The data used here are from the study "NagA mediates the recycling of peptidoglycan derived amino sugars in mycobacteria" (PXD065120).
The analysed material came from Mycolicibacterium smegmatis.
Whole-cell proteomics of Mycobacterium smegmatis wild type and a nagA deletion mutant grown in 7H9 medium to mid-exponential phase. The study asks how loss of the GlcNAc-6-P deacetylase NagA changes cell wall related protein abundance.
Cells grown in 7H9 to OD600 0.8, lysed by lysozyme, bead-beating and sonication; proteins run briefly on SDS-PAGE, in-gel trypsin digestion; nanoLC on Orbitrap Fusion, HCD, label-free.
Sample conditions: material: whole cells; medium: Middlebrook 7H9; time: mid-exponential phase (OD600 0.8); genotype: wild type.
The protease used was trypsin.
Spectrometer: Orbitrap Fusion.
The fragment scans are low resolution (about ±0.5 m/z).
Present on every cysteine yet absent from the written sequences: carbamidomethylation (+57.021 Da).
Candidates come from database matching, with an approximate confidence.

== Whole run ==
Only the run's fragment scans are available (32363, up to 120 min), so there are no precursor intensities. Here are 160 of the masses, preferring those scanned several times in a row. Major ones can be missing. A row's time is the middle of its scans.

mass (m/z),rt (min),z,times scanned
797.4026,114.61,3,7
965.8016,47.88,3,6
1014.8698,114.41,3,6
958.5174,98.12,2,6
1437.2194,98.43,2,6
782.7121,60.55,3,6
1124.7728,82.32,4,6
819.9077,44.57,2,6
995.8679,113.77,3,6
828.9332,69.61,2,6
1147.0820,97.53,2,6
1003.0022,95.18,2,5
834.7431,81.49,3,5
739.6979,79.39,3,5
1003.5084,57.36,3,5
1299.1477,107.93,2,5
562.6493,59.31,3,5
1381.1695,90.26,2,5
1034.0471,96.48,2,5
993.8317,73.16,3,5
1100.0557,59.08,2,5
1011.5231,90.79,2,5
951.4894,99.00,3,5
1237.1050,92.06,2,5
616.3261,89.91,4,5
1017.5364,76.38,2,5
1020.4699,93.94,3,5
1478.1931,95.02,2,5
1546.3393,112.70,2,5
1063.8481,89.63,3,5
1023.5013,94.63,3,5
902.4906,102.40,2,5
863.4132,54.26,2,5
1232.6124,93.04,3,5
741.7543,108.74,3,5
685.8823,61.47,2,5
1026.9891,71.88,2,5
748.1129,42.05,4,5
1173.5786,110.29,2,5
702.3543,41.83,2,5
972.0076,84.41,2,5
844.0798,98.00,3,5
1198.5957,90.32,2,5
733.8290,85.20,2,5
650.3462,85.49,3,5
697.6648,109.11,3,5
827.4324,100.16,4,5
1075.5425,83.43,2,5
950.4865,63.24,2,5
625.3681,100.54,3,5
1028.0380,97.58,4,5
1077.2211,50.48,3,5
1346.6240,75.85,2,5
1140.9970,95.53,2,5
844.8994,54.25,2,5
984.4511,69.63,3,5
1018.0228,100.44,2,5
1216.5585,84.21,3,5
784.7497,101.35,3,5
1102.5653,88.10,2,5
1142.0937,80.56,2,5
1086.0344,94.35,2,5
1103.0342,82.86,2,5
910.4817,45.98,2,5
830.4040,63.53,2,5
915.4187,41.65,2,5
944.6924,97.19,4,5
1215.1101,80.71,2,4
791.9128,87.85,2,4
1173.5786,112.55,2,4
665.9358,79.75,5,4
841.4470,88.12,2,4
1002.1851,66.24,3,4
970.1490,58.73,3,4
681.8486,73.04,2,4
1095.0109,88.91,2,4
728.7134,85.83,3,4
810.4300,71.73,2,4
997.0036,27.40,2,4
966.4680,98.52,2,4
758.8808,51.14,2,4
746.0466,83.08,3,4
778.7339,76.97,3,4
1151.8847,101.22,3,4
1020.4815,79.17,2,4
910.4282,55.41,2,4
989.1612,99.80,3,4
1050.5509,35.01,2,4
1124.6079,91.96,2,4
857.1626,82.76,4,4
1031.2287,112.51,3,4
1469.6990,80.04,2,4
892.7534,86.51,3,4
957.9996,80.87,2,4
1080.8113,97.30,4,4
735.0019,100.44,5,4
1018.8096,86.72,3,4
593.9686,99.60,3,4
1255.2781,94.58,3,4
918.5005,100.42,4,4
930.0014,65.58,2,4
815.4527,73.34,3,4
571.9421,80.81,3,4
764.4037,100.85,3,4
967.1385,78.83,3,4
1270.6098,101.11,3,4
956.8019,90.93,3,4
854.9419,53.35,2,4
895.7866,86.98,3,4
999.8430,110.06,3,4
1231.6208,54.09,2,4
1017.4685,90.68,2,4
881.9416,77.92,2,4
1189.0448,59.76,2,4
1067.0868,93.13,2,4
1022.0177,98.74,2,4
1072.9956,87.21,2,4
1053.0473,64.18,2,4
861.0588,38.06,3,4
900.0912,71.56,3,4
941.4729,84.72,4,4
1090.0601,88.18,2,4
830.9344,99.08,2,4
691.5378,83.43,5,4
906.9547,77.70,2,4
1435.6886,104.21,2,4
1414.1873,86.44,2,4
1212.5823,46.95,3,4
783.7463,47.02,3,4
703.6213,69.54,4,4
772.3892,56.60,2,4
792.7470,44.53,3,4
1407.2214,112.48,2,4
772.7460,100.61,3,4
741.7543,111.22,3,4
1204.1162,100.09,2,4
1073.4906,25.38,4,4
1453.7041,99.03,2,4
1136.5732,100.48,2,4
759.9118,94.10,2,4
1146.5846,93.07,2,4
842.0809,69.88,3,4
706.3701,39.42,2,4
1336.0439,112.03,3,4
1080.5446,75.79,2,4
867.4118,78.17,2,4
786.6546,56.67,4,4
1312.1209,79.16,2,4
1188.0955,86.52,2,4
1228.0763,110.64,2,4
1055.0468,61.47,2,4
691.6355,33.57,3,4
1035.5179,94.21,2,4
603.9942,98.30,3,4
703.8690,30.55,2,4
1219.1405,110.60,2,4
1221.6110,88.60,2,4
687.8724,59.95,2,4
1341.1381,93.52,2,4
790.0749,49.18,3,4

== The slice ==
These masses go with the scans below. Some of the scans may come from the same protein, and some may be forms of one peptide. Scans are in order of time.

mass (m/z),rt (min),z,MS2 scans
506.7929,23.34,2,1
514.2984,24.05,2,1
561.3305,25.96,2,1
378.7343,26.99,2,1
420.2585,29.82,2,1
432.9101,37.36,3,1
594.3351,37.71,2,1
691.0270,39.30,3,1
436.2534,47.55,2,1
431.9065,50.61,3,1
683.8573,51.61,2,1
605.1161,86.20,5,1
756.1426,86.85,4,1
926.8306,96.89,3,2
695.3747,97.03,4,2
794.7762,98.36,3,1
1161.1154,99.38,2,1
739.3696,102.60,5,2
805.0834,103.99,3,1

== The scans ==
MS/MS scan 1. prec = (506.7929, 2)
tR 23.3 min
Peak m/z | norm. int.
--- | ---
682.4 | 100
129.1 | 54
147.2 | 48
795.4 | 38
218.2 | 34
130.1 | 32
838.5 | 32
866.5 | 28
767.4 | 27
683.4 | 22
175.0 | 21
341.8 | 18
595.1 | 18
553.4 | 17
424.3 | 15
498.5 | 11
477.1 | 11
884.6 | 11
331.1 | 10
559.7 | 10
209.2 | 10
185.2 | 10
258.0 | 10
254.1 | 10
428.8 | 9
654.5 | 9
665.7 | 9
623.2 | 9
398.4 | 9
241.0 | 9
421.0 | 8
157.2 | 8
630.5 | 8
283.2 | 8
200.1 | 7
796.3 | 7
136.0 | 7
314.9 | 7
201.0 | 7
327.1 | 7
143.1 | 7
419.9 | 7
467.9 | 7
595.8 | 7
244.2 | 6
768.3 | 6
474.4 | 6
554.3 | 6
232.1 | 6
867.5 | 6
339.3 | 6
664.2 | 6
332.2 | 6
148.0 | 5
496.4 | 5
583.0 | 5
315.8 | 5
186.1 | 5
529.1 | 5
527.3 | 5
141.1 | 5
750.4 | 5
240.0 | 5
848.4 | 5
Peak annotations: 147.2 -> y1 +K, 218.2 -> y2 +A, 331.1 -> y3 +I, 428.8 -> y8^2, 254.1 -> b2 +RP, 424.3 -> b4 +AV, 553.4 -> b5 +E, 682.4 -> b6 +E, 341.8 -> b6^2, 795.4 -> b7 +I, 398.4 -> b7^2, 866.5 -> b8 +A, 200.1 -> y2-H2O, 129.1 -> a1, 767.4 -> a7, 838.5 -> a8 or y8-H2O, 554.3 -> b5+i, 683.4 -> b6+i, 796.3 -> b7+i, 867.5 -> b8+i
First choice: RPAVEEIAK (prob. 0.99)
From: Methionine synthase, vitamin-B12 independent (MSMEG_2359, A0QUW4)

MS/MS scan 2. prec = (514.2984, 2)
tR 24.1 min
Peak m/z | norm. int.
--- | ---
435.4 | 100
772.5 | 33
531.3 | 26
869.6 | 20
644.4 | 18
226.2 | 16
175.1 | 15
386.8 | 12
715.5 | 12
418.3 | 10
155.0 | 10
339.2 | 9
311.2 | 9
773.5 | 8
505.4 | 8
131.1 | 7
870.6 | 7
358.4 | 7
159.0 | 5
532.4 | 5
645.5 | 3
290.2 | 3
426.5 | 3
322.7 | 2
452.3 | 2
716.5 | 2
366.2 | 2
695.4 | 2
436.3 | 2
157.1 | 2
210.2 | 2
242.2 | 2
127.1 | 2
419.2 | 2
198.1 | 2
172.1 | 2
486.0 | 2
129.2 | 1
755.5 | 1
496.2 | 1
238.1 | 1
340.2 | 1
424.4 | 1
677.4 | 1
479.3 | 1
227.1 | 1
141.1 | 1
Peak annotations: 175.1 -> y1 +R, 290.2 -> y2 +D, 418.3 -> y3 +K, 531.3 -> y4 +I, 644.4 -> y5 +I, 322.7 -> y5^2, 715.5 -> y6 +A, 358.4 -> y6^2, 772.5 -> y7 +G, 386.8 -> y7^2, 869.6 -> y8 +P, 435.4 -> y8^2, 159.0 -> b2 +GT, 366.2 -> b5-H2O, 131.1 -> a2, 505.4 -> precursor-H2O^2, 419.2 -> y3+i, 532.4 -> y4+i, 645.5 -> y5+i, 716.5 -> y6+i, 773.5 -> y7+i, 870.6 -> y8+i
First choice: GTPGAIIKDR (prob. 0.99)
From: DNA protection during starvation protein (dps, A0R692)

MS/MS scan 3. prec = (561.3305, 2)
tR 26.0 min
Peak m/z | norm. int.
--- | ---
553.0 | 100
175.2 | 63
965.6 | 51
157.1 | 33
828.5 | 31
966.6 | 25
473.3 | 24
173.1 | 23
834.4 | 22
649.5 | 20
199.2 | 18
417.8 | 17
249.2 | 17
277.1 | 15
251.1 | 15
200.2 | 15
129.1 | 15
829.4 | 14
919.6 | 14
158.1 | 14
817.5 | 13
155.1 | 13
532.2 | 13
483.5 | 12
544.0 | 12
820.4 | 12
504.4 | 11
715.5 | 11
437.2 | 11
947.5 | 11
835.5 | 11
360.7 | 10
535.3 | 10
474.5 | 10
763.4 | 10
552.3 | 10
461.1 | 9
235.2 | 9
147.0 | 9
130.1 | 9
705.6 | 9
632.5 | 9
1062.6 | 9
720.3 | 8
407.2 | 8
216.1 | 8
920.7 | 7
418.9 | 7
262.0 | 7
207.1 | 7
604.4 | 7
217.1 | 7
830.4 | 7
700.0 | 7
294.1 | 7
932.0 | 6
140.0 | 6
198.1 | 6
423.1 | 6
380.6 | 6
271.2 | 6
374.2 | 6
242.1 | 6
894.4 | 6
Peak annotations: -
First choice: none found

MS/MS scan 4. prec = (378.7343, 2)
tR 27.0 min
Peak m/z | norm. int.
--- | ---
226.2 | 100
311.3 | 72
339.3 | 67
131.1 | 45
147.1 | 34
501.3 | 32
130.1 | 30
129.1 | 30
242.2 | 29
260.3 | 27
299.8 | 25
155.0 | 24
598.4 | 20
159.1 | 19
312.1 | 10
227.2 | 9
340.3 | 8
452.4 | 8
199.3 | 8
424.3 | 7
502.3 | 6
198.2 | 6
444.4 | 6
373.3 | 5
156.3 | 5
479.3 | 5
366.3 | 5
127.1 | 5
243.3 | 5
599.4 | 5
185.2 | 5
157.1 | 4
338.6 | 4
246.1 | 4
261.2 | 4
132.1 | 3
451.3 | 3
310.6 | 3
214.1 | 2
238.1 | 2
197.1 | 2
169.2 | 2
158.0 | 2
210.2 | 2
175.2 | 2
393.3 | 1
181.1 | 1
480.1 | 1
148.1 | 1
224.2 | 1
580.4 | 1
Compared with scan 2, this peptide measures about 271.13 Da lighter. Shared peaks include that scan's b2. Moved by the same mass: scan 2's y3 to 147.1 (y1 here), y4 to 260.3 (y2 here), y5 to 373.3 (y3 here), y6 to 444.4 (y4 here), y7 to 501.3 (y5 here).
Peak annotations: 147.1 -> y1 +K, 260.3 -> y2 +I, 373.3 -> y3 +I, 444.4 -> y4 +A, 501.3 -> y5 +G, 598.4 -> y6 +P, 299.8 -> y6^2, 159.1 -> b2 +GT, 129.1 -> y1-H2O, 130.1 -> y1-NH3, 242.2 -> y2-H2O, 238.1 -> b3-H2O, 366.3 -> b5-H2O, 479.3 -> b6-H2O, 131.1 -> a2, 480.1 -> b6-H2O+i, 502.3 -> y5+i, 599.4 -> y6+i
First choice: GTPGAIIK (prob. 0.99)
From: DNA protection during starvation protein (dps, A0R692)

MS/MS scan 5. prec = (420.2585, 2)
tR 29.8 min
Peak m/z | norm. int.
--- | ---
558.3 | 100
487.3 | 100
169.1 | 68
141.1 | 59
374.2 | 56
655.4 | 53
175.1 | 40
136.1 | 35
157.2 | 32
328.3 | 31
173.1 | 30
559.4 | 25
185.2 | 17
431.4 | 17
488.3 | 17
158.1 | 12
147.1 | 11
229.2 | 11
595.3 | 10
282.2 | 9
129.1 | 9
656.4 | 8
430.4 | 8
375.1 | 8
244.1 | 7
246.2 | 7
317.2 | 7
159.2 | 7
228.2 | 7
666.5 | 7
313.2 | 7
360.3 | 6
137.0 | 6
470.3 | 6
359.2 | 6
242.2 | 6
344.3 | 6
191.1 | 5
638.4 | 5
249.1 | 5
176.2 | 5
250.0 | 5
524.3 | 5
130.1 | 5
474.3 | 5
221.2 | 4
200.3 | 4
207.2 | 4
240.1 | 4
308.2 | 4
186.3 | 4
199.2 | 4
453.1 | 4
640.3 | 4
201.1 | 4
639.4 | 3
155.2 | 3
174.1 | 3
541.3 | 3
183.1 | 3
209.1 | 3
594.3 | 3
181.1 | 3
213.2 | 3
Peak annotations: 175.1 -> y1 +R, 246.2 -> y2 +A, 317.2 -> y3 +A, 374.2 -> y4 +G, 487.3 -> y5 +L, 558.3 -> y6 +A, 655.4 -> y7 +P, 328.3 -> y7^2, 185.2 -> b2 +LA, 282.2 -> b3 +P, 594.3 -> b7, 228.2 -> y2-H2O, 229.2 -> y2-NH3, 470.3 -> y5-NH3, 541.3 -> y6-NH3, 157.2 -> a2, 375.1 -> y4+i, 488.3 -> y5+i, 559.4 -> y6+i, 656.4 -> y7+i
First choice: LAPALGAAR (prob. 0.99)
From: NADPH quinone oxidoreductase FadB4 (fadB4, I7FI49)

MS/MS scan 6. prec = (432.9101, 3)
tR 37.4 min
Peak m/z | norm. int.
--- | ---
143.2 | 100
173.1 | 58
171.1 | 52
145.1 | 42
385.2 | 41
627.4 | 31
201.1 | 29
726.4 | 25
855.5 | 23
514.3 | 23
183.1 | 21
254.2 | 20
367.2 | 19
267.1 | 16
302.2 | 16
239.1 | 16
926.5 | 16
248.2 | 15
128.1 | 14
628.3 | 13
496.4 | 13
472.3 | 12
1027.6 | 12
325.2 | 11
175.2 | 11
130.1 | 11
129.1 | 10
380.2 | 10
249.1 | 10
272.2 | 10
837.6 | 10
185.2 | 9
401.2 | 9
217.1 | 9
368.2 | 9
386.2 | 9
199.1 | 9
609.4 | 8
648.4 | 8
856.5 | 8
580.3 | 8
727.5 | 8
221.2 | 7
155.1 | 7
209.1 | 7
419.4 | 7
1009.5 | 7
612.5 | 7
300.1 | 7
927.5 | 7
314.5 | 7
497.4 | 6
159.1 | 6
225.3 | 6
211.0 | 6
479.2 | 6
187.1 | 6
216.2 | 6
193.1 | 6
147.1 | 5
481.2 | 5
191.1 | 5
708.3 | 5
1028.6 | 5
Peak annotations: 147.1 -> y1 +K, 248.2 -> y2 +T, 385.2 -> y3 +H, 193.1 -> y3^2, 514.3 -> y4 +E, 627.4 -> y5 +L, 726.4 -> y6 +V, 855.5 -> y7 +E, 926.5 -> y8 +A, 1027.6 -> y9 +T, 171.1 -> b2 +VA, 130.1 -> y1-NH3, 367.2 -> y3-H2O, 496.4 -> y4-H2O, 609.4 -> y5-H2O, 419.4 -> y7-H2O^2, 143.2 -> a2, 386.2 -> y3+i, 628.3 -> y5+i, 727.5 -> y6+i, 856.5 -> y7+i, 927.5 -> y8+i, 1028.6 -> y9+i
First choice: VAVTAEVLEHTK (prob. 0.99)
From: Large ribosomal subunit protein bL21 (rplU, A0R151)

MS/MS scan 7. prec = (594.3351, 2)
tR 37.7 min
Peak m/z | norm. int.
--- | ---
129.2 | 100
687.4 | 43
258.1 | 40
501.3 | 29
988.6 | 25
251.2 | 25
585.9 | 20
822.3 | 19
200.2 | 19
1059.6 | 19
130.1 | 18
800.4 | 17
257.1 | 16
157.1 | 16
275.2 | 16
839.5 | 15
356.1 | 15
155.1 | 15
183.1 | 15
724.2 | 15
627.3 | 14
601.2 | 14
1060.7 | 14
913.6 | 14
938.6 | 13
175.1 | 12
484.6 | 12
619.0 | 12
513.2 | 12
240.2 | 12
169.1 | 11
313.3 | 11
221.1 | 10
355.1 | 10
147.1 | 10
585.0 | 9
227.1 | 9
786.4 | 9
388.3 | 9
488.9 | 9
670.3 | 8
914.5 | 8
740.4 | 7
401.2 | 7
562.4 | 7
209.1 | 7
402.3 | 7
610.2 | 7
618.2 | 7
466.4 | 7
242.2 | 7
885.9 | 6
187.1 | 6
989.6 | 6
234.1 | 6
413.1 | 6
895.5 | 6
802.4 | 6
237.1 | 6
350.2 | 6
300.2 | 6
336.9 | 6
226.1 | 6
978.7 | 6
Peak annotations: 147.1 -> y1 +K, 275.2 -> y2 +Q, 388.3 -> y3 +L, 687.4 -> y6 +ADL, 786.4 -> y7 +V, 988.6 -> y9 +SD, 1059.6 -> y10 +A, 200.2 -> b2 +KA, 402.3 -> b4 +SD, 251.2 -> b5^2 +V, 800.4 -> b8 +ADL, 913.6 -> b9 +L, 129.2 -> y1-H2O, 258.1 -> y2-NH3, 183.1 -> b2-NH3, 895.5 -> b9-H2O, 501.3 -> b5 or y4, 914.5 -> b9+i, 989.6 -> y9+i, 1060.7 -> y10+i
First choice: KASDVADLLQK (prob. 0.99)
From: DNA protection during starvation protein (dps, A0R692)

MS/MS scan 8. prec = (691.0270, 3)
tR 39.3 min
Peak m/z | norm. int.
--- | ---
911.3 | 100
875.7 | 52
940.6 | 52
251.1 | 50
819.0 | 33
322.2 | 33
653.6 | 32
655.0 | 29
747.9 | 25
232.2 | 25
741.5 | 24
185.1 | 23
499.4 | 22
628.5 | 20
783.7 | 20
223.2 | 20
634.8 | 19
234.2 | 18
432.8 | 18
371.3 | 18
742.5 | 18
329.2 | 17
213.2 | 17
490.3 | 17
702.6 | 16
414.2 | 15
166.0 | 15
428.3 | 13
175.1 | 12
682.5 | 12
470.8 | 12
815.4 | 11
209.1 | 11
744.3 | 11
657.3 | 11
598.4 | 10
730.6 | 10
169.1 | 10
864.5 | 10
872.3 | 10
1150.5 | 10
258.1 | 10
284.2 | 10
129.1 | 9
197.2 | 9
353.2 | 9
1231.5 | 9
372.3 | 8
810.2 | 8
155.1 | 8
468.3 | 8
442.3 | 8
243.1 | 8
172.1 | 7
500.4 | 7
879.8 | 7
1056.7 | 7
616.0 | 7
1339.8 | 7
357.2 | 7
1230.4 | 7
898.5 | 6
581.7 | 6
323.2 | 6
Peak annotations: 175.1 -> y1 +R, 428.3 -> y3 +RP, 243.1 -> y4^2 +G, 864.5 -> y7 +EHL, 432.8 -> y7^2, 490.3 -> y8^2 +D, 655.0 -> y11^2 +LTD, 747.9 -> y13^2 +AD, 783.7 -> y14^2 +A, 819.0 -> y15^2 +A, 875.7 -> y16^2 +L, 911.3 -> y17^2 +A, 653.6 -> y18^3 +H, 251.1 -> b2 +LH, 322.2 -> b3 +A, 468.3 -> y4-NH3, 223.2 -> a2, 598.4 -> y5 or y10^2
First choice: LHALAAADLTDDEHLGRPR (prob. 0.99)
From: Fido domain-containing protein (MSMEI_6019, I7GFH4)

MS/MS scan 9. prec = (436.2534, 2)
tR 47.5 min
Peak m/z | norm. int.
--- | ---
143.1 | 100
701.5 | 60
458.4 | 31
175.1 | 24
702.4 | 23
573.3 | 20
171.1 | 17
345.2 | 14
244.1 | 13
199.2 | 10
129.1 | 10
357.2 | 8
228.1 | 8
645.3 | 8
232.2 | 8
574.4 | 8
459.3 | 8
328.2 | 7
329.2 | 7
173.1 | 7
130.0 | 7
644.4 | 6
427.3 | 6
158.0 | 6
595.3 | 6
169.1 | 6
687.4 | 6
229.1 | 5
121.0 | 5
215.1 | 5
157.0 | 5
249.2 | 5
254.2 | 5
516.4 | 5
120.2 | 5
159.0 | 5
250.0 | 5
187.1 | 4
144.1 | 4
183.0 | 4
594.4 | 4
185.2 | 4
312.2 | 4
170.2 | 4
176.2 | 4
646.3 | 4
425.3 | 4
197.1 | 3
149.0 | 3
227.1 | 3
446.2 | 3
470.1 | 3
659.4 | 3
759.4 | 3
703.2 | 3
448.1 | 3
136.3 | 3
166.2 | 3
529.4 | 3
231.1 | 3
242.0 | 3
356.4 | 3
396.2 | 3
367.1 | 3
Peak annotations: 175.1 -> y1 +R, 232.2 -> y2 +G, 345.2 -> y3 +I, 458.4 -> y4 +L, 573.3 -> y5 +D, 644.4 -> y6 +A, 701.5 -> y7 +G, 171.1 -> b2 +GI, 228.1 -> b3 +G, 158.0 -> y1-NH3, 215.1 -> y2-NH3, 328.2 -> y3-NH3, 396.2 -> b5-H2O, 143.1 -> a2, 459.3 -> y4+i, 574.4 -> y5+i, 702.4 -> y7+i
First choice: GIGADLIGR (prob. 0.99)
From: Methionine synthase, vitamin-B12 independent (MSMEG_2359, A0QUW4)

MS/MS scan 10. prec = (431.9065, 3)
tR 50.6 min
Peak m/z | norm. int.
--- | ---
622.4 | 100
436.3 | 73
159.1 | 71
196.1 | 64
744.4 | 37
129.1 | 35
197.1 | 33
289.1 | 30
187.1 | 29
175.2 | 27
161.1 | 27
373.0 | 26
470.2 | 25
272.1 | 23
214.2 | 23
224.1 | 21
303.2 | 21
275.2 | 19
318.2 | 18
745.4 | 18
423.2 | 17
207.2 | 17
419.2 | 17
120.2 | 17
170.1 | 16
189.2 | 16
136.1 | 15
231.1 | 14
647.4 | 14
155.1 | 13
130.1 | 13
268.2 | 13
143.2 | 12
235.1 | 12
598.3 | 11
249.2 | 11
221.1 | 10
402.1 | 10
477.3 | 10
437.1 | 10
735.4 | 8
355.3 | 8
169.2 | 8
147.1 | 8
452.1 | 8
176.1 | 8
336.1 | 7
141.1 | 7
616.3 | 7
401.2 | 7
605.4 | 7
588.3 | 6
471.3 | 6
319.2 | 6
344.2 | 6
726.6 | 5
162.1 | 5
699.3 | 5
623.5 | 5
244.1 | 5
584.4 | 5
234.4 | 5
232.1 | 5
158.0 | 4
Peak annotations: 147.1 -> y1 +K, 275.2 -> y2 +K, 477.3 -> y4 +SD, 744.4 -> y7 +PGL, 373.0 -> y7^2, 249.2 -> y7^3, 189.2 -> b2 +TS, 336.1 -> b3 +F, 129.1 -> y1-H2O, 318.2 -> b3-H2O, 419.2 -> b4-H2O, 161.1 -> a2, 647.4 -> y6 or b6, 120.2 -> Imm-F, 745.4 -> y7+i
First choice: TSFTIPGLSDKK (prob. 0.99)
From: DNA protection during starvation protein (dps, A0R692)

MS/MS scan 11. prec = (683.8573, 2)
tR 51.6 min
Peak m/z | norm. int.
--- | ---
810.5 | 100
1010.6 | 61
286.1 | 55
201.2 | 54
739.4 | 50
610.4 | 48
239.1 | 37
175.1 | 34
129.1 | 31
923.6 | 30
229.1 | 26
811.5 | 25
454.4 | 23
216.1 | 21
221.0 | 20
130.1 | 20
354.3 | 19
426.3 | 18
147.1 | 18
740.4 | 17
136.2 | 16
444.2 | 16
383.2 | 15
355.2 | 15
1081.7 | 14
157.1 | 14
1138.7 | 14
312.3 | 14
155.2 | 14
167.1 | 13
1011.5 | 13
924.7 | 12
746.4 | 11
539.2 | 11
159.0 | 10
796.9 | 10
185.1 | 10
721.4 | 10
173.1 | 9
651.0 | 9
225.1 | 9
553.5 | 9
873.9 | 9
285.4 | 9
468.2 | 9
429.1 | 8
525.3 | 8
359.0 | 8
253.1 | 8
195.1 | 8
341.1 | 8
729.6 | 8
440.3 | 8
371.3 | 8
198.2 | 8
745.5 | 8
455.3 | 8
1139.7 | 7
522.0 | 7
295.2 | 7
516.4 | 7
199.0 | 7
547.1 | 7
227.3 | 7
Peak annotations: 175.1 -> y1 +R, 312.3 -> y2 +H, 383.2 -> y3 +A, 454.4 -> y4 +A, 553.5 -> y5 +V, 610.4 -> y6 +G, 739.4 -> y7 +E, 810.5 -> y8 +A, 923.6 -> y9 +L, 1010.6 -> y10 +S, 1081.7 -> y11 +A, 1138.7 -> y12 +G, 229.1 -> b2 +DL, 286.1 -> b3 +G, 444.2 -> b5 +AS, 157.1 -> y1-H2O, 295.2 -> y2-NH3, 721.4 -> y7-H2O, 426.3 -> b5-H2O, 539.2 -> b6-H2O, 201.2 -> a2, 729.6 -> a8, 455.3 -> y4+i, 740.4 -> y7+i, 811.5 -> y8+i, 924.7 -> y9+i, 1011.5 -> y10+i, 1139.7 -> y12+i
First choice: DLGASLAEGVAAHR (prob. 0.99)
From: Methionine synthase, vitamin-B12 independent (MSMEG_2359, A0QUW4)

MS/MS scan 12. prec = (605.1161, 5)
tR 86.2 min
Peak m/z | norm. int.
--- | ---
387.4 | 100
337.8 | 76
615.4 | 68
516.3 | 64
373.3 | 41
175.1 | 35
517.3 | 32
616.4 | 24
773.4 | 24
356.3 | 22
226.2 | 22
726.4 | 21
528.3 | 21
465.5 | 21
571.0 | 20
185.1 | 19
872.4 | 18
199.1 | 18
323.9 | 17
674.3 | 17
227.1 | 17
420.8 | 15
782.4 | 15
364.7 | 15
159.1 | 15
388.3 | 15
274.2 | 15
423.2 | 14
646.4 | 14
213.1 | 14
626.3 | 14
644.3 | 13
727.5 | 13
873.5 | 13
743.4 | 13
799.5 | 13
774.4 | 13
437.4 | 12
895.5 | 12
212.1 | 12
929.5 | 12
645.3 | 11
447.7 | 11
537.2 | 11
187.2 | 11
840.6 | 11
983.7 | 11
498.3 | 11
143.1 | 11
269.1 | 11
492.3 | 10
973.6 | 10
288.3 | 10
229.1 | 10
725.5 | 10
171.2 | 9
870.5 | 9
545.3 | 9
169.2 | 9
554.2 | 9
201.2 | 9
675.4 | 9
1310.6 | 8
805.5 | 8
Peak annotations: 175.1 -> y1 +R, 274.2 -> y2 +V, 387.4 -> y3 +L, 516.3 -> y4 +E, 615.4 -> y5 +V, 743.4 -> y6 +Q, 840.6 -> y7 +P, 420.8 -> y7^2, 674.3 -> b5, 337.8 -> b5^2, 773.4 -> b6 +V, 872.4 -> b7 +V, 929.5 -> b8 +G, 465.5 -> b8^2, 571.0 -> b10^2 +PN, 644.3 -> b11^2 +F, 498.3 -> y4-H2O, 725.5 -> y6-H2O, 726.4 -> y6-NH3, 356.3 -> b3-H2O, 159.1 -> Imm-W, 388.3 -> y3+i, 616.4 -> y5+i, 675.4 -> b5+i, 727.5 -> y6-NH3+i, 774.4 -> b6+i
First choice: HVHWNVVGPNFIGVHEMIDPQVELVR (prob. 0.99)
From: DNA protection during starvation protein (dps, A0R692)

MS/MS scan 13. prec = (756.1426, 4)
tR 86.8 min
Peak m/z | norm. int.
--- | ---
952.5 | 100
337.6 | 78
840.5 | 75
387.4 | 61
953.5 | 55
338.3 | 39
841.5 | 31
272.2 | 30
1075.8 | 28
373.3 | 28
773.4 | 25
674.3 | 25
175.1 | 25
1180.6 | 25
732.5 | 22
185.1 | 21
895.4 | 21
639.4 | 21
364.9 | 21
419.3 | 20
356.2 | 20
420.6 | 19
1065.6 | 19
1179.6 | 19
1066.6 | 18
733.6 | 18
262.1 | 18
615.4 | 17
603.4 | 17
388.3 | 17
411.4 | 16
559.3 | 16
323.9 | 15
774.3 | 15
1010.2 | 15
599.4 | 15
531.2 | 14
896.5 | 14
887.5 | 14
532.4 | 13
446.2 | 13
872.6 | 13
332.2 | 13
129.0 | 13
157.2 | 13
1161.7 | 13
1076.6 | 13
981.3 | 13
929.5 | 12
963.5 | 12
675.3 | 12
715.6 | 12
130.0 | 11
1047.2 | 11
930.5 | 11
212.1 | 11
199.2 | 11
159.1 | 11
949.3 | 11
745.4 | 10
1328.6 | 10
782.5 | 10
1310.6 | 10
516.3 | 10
The same neutral mass as scan 12, at another charge. The peaks in common include scan 12's b6, b7, b8, y1, y3, y4, y5 and y7.
Peak annotations: 175.1 -> y1 +R, 387.4 -> y3 +LV, 516.3 -> y4 +E, 615.4 -> y5 +V, 840.5 -> y7 +PQ, 1328.6 -> y11, 1047.2 -> y18^2, 1075.8 -> y19^2 +G, 674.3 -> b5, 337.6 -> b5^2, 773.4 -> b6 +V, 872.6 -> b7 +V, 929.5 -> b8 +G, 157.2 -> y1-H2O, 356.2 -> b3-H2O, 745.4 -> a6, 159.1 -> Imm-W, 388.3 -> y3+i, 675.3 -> b5+i, 774.3 -> b6+i, 841.5 -> y7+i
First choice: HVHWNVVGPNFIGVHEMIDPQVELVR (prob. 0.90)
From: DNA protection during starvation protein (dps, A0R692)

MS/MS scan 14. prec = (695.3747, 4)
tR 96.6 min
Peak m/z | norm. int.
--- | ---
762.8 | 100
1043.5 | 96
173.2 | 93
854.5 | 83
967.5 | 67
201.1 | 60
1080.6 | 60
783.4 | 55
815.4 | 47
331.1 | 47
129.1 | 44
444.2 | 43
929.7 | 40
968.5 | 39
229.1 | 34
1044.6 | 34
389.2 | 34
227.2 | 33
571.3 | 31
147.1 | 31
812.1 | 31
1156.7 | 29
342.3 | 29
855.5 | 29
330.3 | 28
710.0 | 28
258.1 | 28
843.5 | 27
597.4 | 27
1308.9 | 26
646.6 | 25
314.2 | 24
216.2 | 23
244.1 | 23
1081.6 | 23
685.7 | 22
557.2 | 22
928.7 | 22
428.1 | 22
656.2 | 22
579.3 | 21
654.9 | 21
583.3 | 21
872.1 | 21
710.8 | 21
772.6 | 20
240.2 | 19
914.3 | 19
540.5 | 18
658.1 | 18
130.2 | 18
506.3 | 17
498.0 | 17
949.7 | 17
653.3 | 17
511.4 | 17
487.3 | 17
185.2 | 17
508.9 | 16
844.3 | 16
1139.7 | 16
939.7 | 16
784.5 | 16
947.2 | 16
Peak annotations: 147.1 -> y1 +K, 389.2 -> y3 +LE, 783.4 -> y7, 854.5 -> y8 +A, 967.5 -> y9 +I, 1080.6 -> y10 +L, 597.4 -> y11^2 +L, 1308.9 -> y12 +D, 654.9 -> y12^2, 762.8 -> y14^2 +SQ, 508.9 -> y14^3, 812.1 -> y15^2 +V, 201.1 -> b2 +SI, 330.3 -> b3 +E, 571.3 -> b5 +KL, 815.4 -> b7 +ED, 1043.5 -> b9 +LD, 1156.7 -> b10 +L, 129.1 -> y1-H2O, 258.1 -> y2-H2O, 557.2 -> y5-H2O, 710.0 -> y13-H2O^2, 173.2 -> a2, 579.3 -> b10^2 or y16^3, 784.5 -> y7+i, 855.5 -> y8+i, 968.5 -> y9+i, 1044.6 -> b9+i, 1081.6 -> y10+i
First choice: SIEKLEDLDLVSQDLLIAHAGELEK (prob. 0.99)
From: DNA protection during starvation protein (dps, A0R692)

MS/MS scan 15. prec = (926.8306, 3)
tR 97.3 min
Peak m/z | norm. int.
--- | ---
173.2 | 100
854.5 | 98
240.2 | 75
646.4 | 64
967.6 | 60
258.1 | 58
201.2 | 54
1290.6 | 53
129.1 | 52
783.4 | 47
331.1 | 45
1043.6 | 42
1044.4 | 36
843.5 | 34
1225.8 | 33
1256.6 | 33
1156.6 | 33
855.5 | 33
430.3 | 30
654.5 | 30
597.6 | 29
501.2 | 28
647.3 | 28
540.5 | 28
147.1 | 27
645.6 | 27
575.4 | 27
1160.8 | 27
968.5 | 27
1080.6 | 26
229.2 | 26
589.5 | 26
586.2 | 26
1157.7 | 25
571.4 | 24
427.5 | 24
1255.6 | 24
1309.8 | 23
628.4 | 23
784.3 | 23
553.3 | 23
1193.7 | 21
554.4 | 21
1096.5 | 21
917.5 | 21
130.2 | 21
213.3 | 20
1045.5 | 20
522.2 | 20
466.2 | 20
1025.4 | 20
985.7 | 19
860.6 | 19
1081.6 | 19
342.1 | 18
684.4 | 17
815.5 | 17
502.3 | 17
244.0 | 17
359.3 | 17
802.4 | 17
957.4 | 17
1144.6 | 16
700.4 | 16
The same neutral mass as scan 14, in a different charge state. Shared peaks include scan 14's b9, b10, y1, y7, y8, y9, y10 and y11^2.
Peak annotations: 147.1 -> y1 +K, 575.4 -> y5, 646.4 -> y6 +A, 783.4 -> y7 +H, 854.5 -> y8 +A, 967.6 -> y9 +I, 1080.6 -> y10 +L, 1193.7 -> y11 +L, 597.6 -> y11^2, 201.2 -> b2 +SI, 571.4 -> b5 +EKL, 700.4 -> b6 +E, 815.5 -> b7 +D, 1043.6 -> b9 +LD, 522.2 -> b9^2, 1156.6 -> b10 +L, 1255.6 -> b11 +V, 129.1 -> y1-H2O, 258.1 -> y2-H2O, 501.2 -> y4-NH3, 553.3 -> b5-H2O, 173.2 -> a2, 430.3 -> a4, 628.4 -> y6-H2O or b11^2, 647.3 -> y6+i, 784.3 -> y7+i, 855.5 -> y8+i, 968.5 -> y9+i, 1081.6 -> y10+i, 1157.7 -> b10+i
First choice: SIEKLEDLDLVSQDLLIAHAGELEK (prob. 0.99)
From: DNA protection during starvation protein (dps, A0R692)

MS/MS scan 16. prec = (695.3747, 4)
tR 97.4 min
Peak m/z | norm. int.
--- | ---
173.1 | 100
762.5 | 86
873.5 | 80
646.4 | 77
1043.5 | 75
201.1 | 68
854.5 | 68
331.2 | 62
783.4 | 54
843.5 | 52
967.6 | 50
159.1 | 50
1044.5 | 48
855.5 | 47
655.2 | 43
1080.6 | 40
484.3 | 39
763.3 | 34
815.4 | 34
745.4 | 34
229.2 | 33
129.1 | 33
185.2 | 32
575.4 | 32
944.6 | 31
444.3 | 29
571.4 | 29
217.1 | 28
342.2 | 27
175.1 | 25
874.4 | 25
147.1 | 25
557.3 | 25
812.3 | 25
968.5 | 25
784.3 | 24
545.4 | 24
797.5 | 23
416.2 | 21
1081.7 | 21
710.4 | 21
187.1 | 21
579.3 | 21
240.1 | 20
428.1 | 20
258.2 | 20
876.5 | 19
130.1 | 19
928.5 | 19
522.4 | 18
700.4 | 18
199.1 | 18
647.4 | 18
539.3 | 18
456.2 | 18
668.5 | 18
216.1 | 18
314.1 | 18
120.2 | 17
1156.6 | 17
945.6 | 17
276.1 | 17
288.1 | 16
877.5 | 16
The same precursor as scan 14. Shared peaks include that scan's y1, y7, y8, y9, y10, y12^2, y14^2 and y15^2.
Peak annotations: 147.1 -> y1 +K, 276.1 -> y2 +E, 575.4 -> y5 +GEL, 288.1 -> y5^2, 646.4 -> y6 +A, 783.4 -> y7 +H, 854.5 -> y8 +A, 967.6 -> y9 +I, 484.3 -> y9^2, 1080.6 -> y10 +L, 655.2 -> y12^2 +DL, 762.5 -> y14^2 +SQ, 812.3 -> y15^2 +V, 201.1 -> b2 +SI, 571.4 -> b5 +EKL, 700.4 -> b6 +E, 815.4 -> b7 +D, 928.5 -> b8 +L, 1043.5 -> b9 +D, 522.4 -> b9^2, 1156.6 -> b10 +L, 129.1 -> y1-H2O, 258.2 -> y2-H2O, 557.3 -> y5-H2O, 173.1 -> a2, 797.5 -> b7-H2O or b22^3, 647.4 -> y6+i, 784.3 -> y7+i, 855.5 -> y8+i, 968.5 -> y9+i, 1044.5 -> b9+i, 1081.7 -> y10+i
First choice: SIEKLEDLDLVSQDLLIAHAGELEK (prob. 0.99)
From: DNA protection during starvation protein (dps, A0R692)

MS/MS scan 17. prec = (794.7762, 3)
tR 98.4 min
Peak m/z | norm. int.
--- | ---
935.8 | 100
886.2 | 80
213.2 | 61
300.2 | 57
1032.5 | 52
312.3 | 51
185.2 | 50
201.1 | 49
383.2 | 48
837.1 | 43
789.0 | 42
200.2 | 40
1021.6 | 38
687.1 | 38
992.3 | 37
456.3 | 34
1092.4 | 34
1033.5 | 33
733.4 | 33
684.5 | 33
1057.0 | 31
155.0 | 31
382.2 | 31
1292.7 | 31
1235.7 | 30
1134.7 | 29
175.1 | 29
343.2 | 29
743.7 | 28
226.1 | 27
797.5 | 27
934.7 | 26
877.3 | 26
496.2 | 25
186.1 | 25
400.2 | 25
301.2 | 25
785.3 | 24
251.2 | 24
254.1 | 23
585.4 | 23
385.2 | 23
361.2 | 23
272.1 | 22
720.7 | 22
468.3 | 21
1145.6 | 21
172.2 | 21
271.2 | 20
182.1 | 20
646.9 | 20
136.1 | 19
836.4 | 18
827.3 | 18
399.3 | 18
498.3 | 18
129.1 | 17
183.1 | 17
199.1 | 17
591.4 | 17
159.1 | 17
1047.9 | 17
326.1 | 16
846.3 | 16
Peak annotations: 175.1 -> y1 +R, 343.2 -> y3 +PA, 456.3 -> y4 +L, 585.4 -> y5 +E, 684.5 -> y6 +V, 797.5 -> y7 +L, 399.3 -> y7^2, 934.7 -> y8 +H, 1021.6 -> y9 +S, 1134.7 -> y10 +L, 1235.7 -> y11 +T, 687.1 -> y12^2 +H, 743.7 -> y13^2 +L, 836.4 -> y15^2 +GE, 886.2 -> y16^2 +V, 591.4 -> y16^3, 935.8 -> y17^2 +V, 992.3 -> y18^2 +I, 1057.0 -> y19^2 +E, 1092.4 -> y20^2 +A, 200.2 -> b2 +QA, 271.2 -> b3 +A, 136.1 -> b3^2, 400.2 -> b4 +E, 326.1 -> y3-NH3, 182.1 -> b2-H2O, 254.1 -> b3-NH3, 382.2 -> b4-H2O, 383.2 -> b4-NH3, 172.2 -> a2 or y3^2, 496.2 -> b5-NH3 or y13^3, 789.0 -> precursor-H2O^3
First choice: QAAEIVVGELHTLSHLVELPAR (prob. 0.99)
From: Methionine synthase, vitamin-B12 independent (MSMEG_2359, A0QUW4)

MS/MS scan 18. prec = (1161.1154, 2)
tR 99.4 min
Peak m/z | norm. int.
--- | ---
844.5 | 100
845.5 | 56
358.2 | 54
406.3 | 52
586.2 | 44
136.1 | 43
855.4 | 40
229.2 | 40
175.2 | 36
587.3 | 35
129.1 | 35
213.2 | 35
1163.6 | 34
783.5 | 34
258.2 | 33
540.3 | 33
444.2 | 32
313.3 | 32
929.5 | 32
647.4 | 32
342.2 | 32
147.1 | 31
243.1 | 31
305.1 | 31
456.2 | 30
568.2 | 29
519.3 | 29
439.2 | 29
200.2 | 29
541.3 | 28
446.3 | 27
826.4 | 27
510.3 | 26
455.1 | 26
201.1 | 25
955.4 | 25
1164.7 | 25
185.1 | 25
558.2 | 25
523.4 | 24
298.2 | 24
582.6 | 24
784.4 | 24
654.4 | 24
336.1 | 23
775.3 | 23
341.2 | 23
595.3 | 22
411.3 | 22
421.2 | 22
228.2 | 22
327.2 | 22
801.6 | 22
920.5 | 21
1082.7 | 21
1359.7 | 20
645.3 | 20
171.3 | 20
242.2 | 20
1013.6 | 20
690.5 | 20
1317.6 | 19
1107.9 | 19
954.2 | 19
Against scan 14, this peptide measures about 457.25 Da lighter. The peaks in common include scan 14's y1 and y7. Shifted by that mass: scan 14's b7 to 358.2 (b3 here), b9 to 586.2 (b5 here).
Peak annotations: 147.1 -> y1 +K, 783.5 -> y7, 243.1 -> b2 +LE, 358.2 -> b3 +D, 586.2 -> b5 +LD, 1013.6 -> b9, 129.1 -> y1-H2O, 258.2 -> y2-H2O, 568.2 -> b5-H2O, 558.2 -> a5 or y5-NH3
First choice: LEDLDLVSQDLLIAHAGELEK (prob. 0.90)
From: DNA protection during starvation protein (dps, A0R692)

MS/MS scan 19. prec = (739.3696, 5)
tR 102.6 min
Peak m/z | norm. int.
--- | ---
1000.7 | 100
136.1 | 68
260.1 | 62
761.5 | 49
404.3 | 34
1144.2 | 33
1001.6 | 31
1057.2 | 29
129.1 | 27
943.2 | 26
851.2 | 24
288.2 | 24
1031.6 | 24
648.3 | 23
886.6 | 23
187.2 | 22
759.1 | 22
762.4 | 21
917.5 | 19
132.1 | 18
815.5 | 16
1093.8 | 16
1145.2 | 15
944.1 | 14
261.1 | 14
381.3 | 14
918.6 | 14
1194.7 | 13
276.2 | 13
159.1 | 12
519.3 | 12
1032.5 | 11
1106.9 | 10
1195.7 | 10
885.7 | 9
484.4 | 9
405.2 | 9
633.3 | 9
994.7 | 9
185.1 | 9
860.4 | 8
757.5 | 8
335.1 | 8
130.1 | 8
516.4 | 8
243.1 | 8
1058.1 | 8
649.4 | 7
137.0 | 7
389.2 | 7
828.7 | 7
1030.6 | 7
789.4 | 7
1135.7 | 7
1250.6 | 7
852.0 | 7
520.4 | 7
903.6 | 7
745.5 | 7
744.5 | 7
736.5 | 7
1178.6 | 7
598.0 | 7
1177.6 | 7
Peak annotations: 404.3 -> y3 +TRK, 519.3 -> y4 +D, 648.3 -> y5 +E, 761.5 -> y6 +I, 381.3 -> y6^2, 860.4 -> y7 +V, 917.5 -> y8 +G, 1031.6 -> y9 +N, 516.4 -> y9^2, 1194.7 -> y10 +Y, 598.0 -> y10^2, 943.2 -> y25^3, 288.2 -> b2 +TW, 994.7 -> b17^2, 1144.2 -> b20^2 +ALD, 129.1 -> y1-H2O, 744.5 -> y6-NH3, 1177.6 -> y10-NH3, 260.1 -> a2, 136.1 -> Imm-Y, 159.1 -> Imm-W, 405.2 -> y3+i, 649.4 -> y5+i, 762.4 -> y6+i, 918.6 -> y8+i, 1032.5 -> y9+i, 1195.7 -> y10+i
First choice: TWDDYSVERDTVQAHLAALDLVYNGVIEDTRK (prob. 0.90)
From: DNA protection during starvation protein (dps, A0R692)

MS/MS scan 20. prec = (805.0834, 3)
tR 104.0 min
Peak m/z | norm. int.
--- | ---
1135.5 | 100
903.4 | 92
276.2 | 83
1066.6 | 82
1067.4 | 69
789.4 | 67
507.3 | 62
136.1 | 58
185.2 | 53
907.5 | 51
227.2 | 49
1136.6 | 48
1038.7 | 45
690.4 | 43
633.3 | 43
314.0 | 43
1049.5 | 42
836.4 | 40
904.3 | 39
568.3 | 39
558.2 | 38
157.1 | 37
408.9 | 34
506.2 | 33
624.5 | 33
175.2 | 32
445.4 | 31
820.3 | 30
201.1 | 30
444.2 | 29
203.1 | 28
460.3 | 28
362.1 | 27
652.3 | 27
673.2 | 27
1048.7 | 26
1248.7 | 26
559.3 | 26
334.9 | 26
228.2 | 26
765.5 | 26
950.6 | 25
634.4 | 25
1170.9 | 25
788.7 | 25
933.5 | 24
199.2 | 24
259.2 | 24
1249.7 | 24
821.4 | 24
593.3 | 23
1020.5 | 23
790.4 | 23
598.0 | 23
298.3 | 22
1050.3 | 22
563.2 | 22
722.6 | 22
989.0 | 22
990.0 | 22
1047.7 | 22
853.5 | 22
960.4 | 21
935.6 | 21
Peak annotations: 175.2 -> y1 +R, 276.2 -> y2 +T, 633.3 -> y5 +IED, 789.4 -> y7 +GV, 903.4 -> y8 +N, 1066.6 -> y9 +Y, 1049.5 -> y19^2, 444.2 -> b4, 652.3 -> b6 +AH, 765.5 -> b7 +L, 836.4 -> b8 +A, 907.5 -> b9 +A, 1020.5 -> b10 +L, 1135.5 -> b11 +D, 568.3 -> b11^2, 1248.7 -> b12 +L, 157.1 -> y1-H2O, 259.2 -> y2-NH3, 199.2 -> b2-H2O, 136.1 -> Imm-Y, 790.4 -> y7+i, 904.3 -> y8+i, 1067.4 -> y9+i, 1136.6 -> b11+i, 1249.7 -> b12+i
First choice: DTVQAHLAALDLVYNGVIEDTR (prob. 0.99)
From: DNA protection during starvation protein (dps, A0R692)

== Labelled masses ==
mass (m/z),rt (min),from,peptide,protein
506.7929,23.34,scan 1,RPAVEEIAK,"Methionine synthase, vitamin-B12 independent (A0QUW4)"
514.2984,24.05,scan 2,GTPGAIIKDR,dps
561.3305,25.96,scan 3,not assigned,-
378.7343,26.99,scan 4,GTPGAIIK,dps
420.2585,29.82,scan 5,LAPALGAAR,fadB4
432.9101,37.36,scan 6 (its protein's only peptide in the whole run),VAVTAEVLEHTK,rplU (rests on one peptide)
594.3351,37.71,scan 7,KASDVADLLQK,dps
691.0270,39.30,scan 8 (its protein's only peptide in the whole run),LHALAAADLTDDEHLGRPR,Fido domain-containing protein (I7GFH4) (rests on one peptide)
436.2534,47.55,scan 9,GIGADLIGR,"Methionine synthase, vitamin-B12 independent (A0QUW4)"
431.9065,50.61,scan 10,TSFTIPGLSDKK,dps
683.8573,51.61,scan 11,DLGASLAEGVAAHR,"Methionine synthase, vitamin-B12 independent (A0QUW4)"
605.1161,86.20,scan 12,HVHWNVVGPNFIGVHEMIDPQVELVR,dps
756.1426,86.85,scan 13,HVHWNVVGPNFIGVHEMIDPQVELVR,dps
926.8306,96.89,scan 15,SIEKLEDLDLVSQDLLIAHAGELEK,dps
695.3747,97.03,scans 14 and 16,SIEKLEDLDLVSQDLLIAHAGELEK,dps
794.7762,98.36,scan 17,QAAEIVVGELHTLSHLVELPAR,"Methionine synthase, vitamin-B12 independent (A0QUW4)"
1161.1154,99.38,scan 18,LEDLDLVSQDLLIAHAGELEK,dps
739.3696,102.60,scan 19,TWDDYSVERDTVQAHLAALDLVYNGVIEDTRK,dps
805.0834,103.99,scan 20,DTVQAHLAALDLVYNGVIEDTR,dps

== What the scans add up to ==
- Scans 1, 9, 11 and 17: 4 peptides of Methionine synthase, vitamin-B12 independent (MSMEG_2359, A0QUW4). These scans cover residues 20-50, 138-151 and 271-279 of its 336 residues.
- Scans 2, 4, 7, 10, 12, 13, 14, 15, 16, 18, 19 and 20: 9 peptides of DNA protection during starvation protein (dps, A0R692). These scans cover residues 2-23, 37-62 and 81-147 of its 183 residues.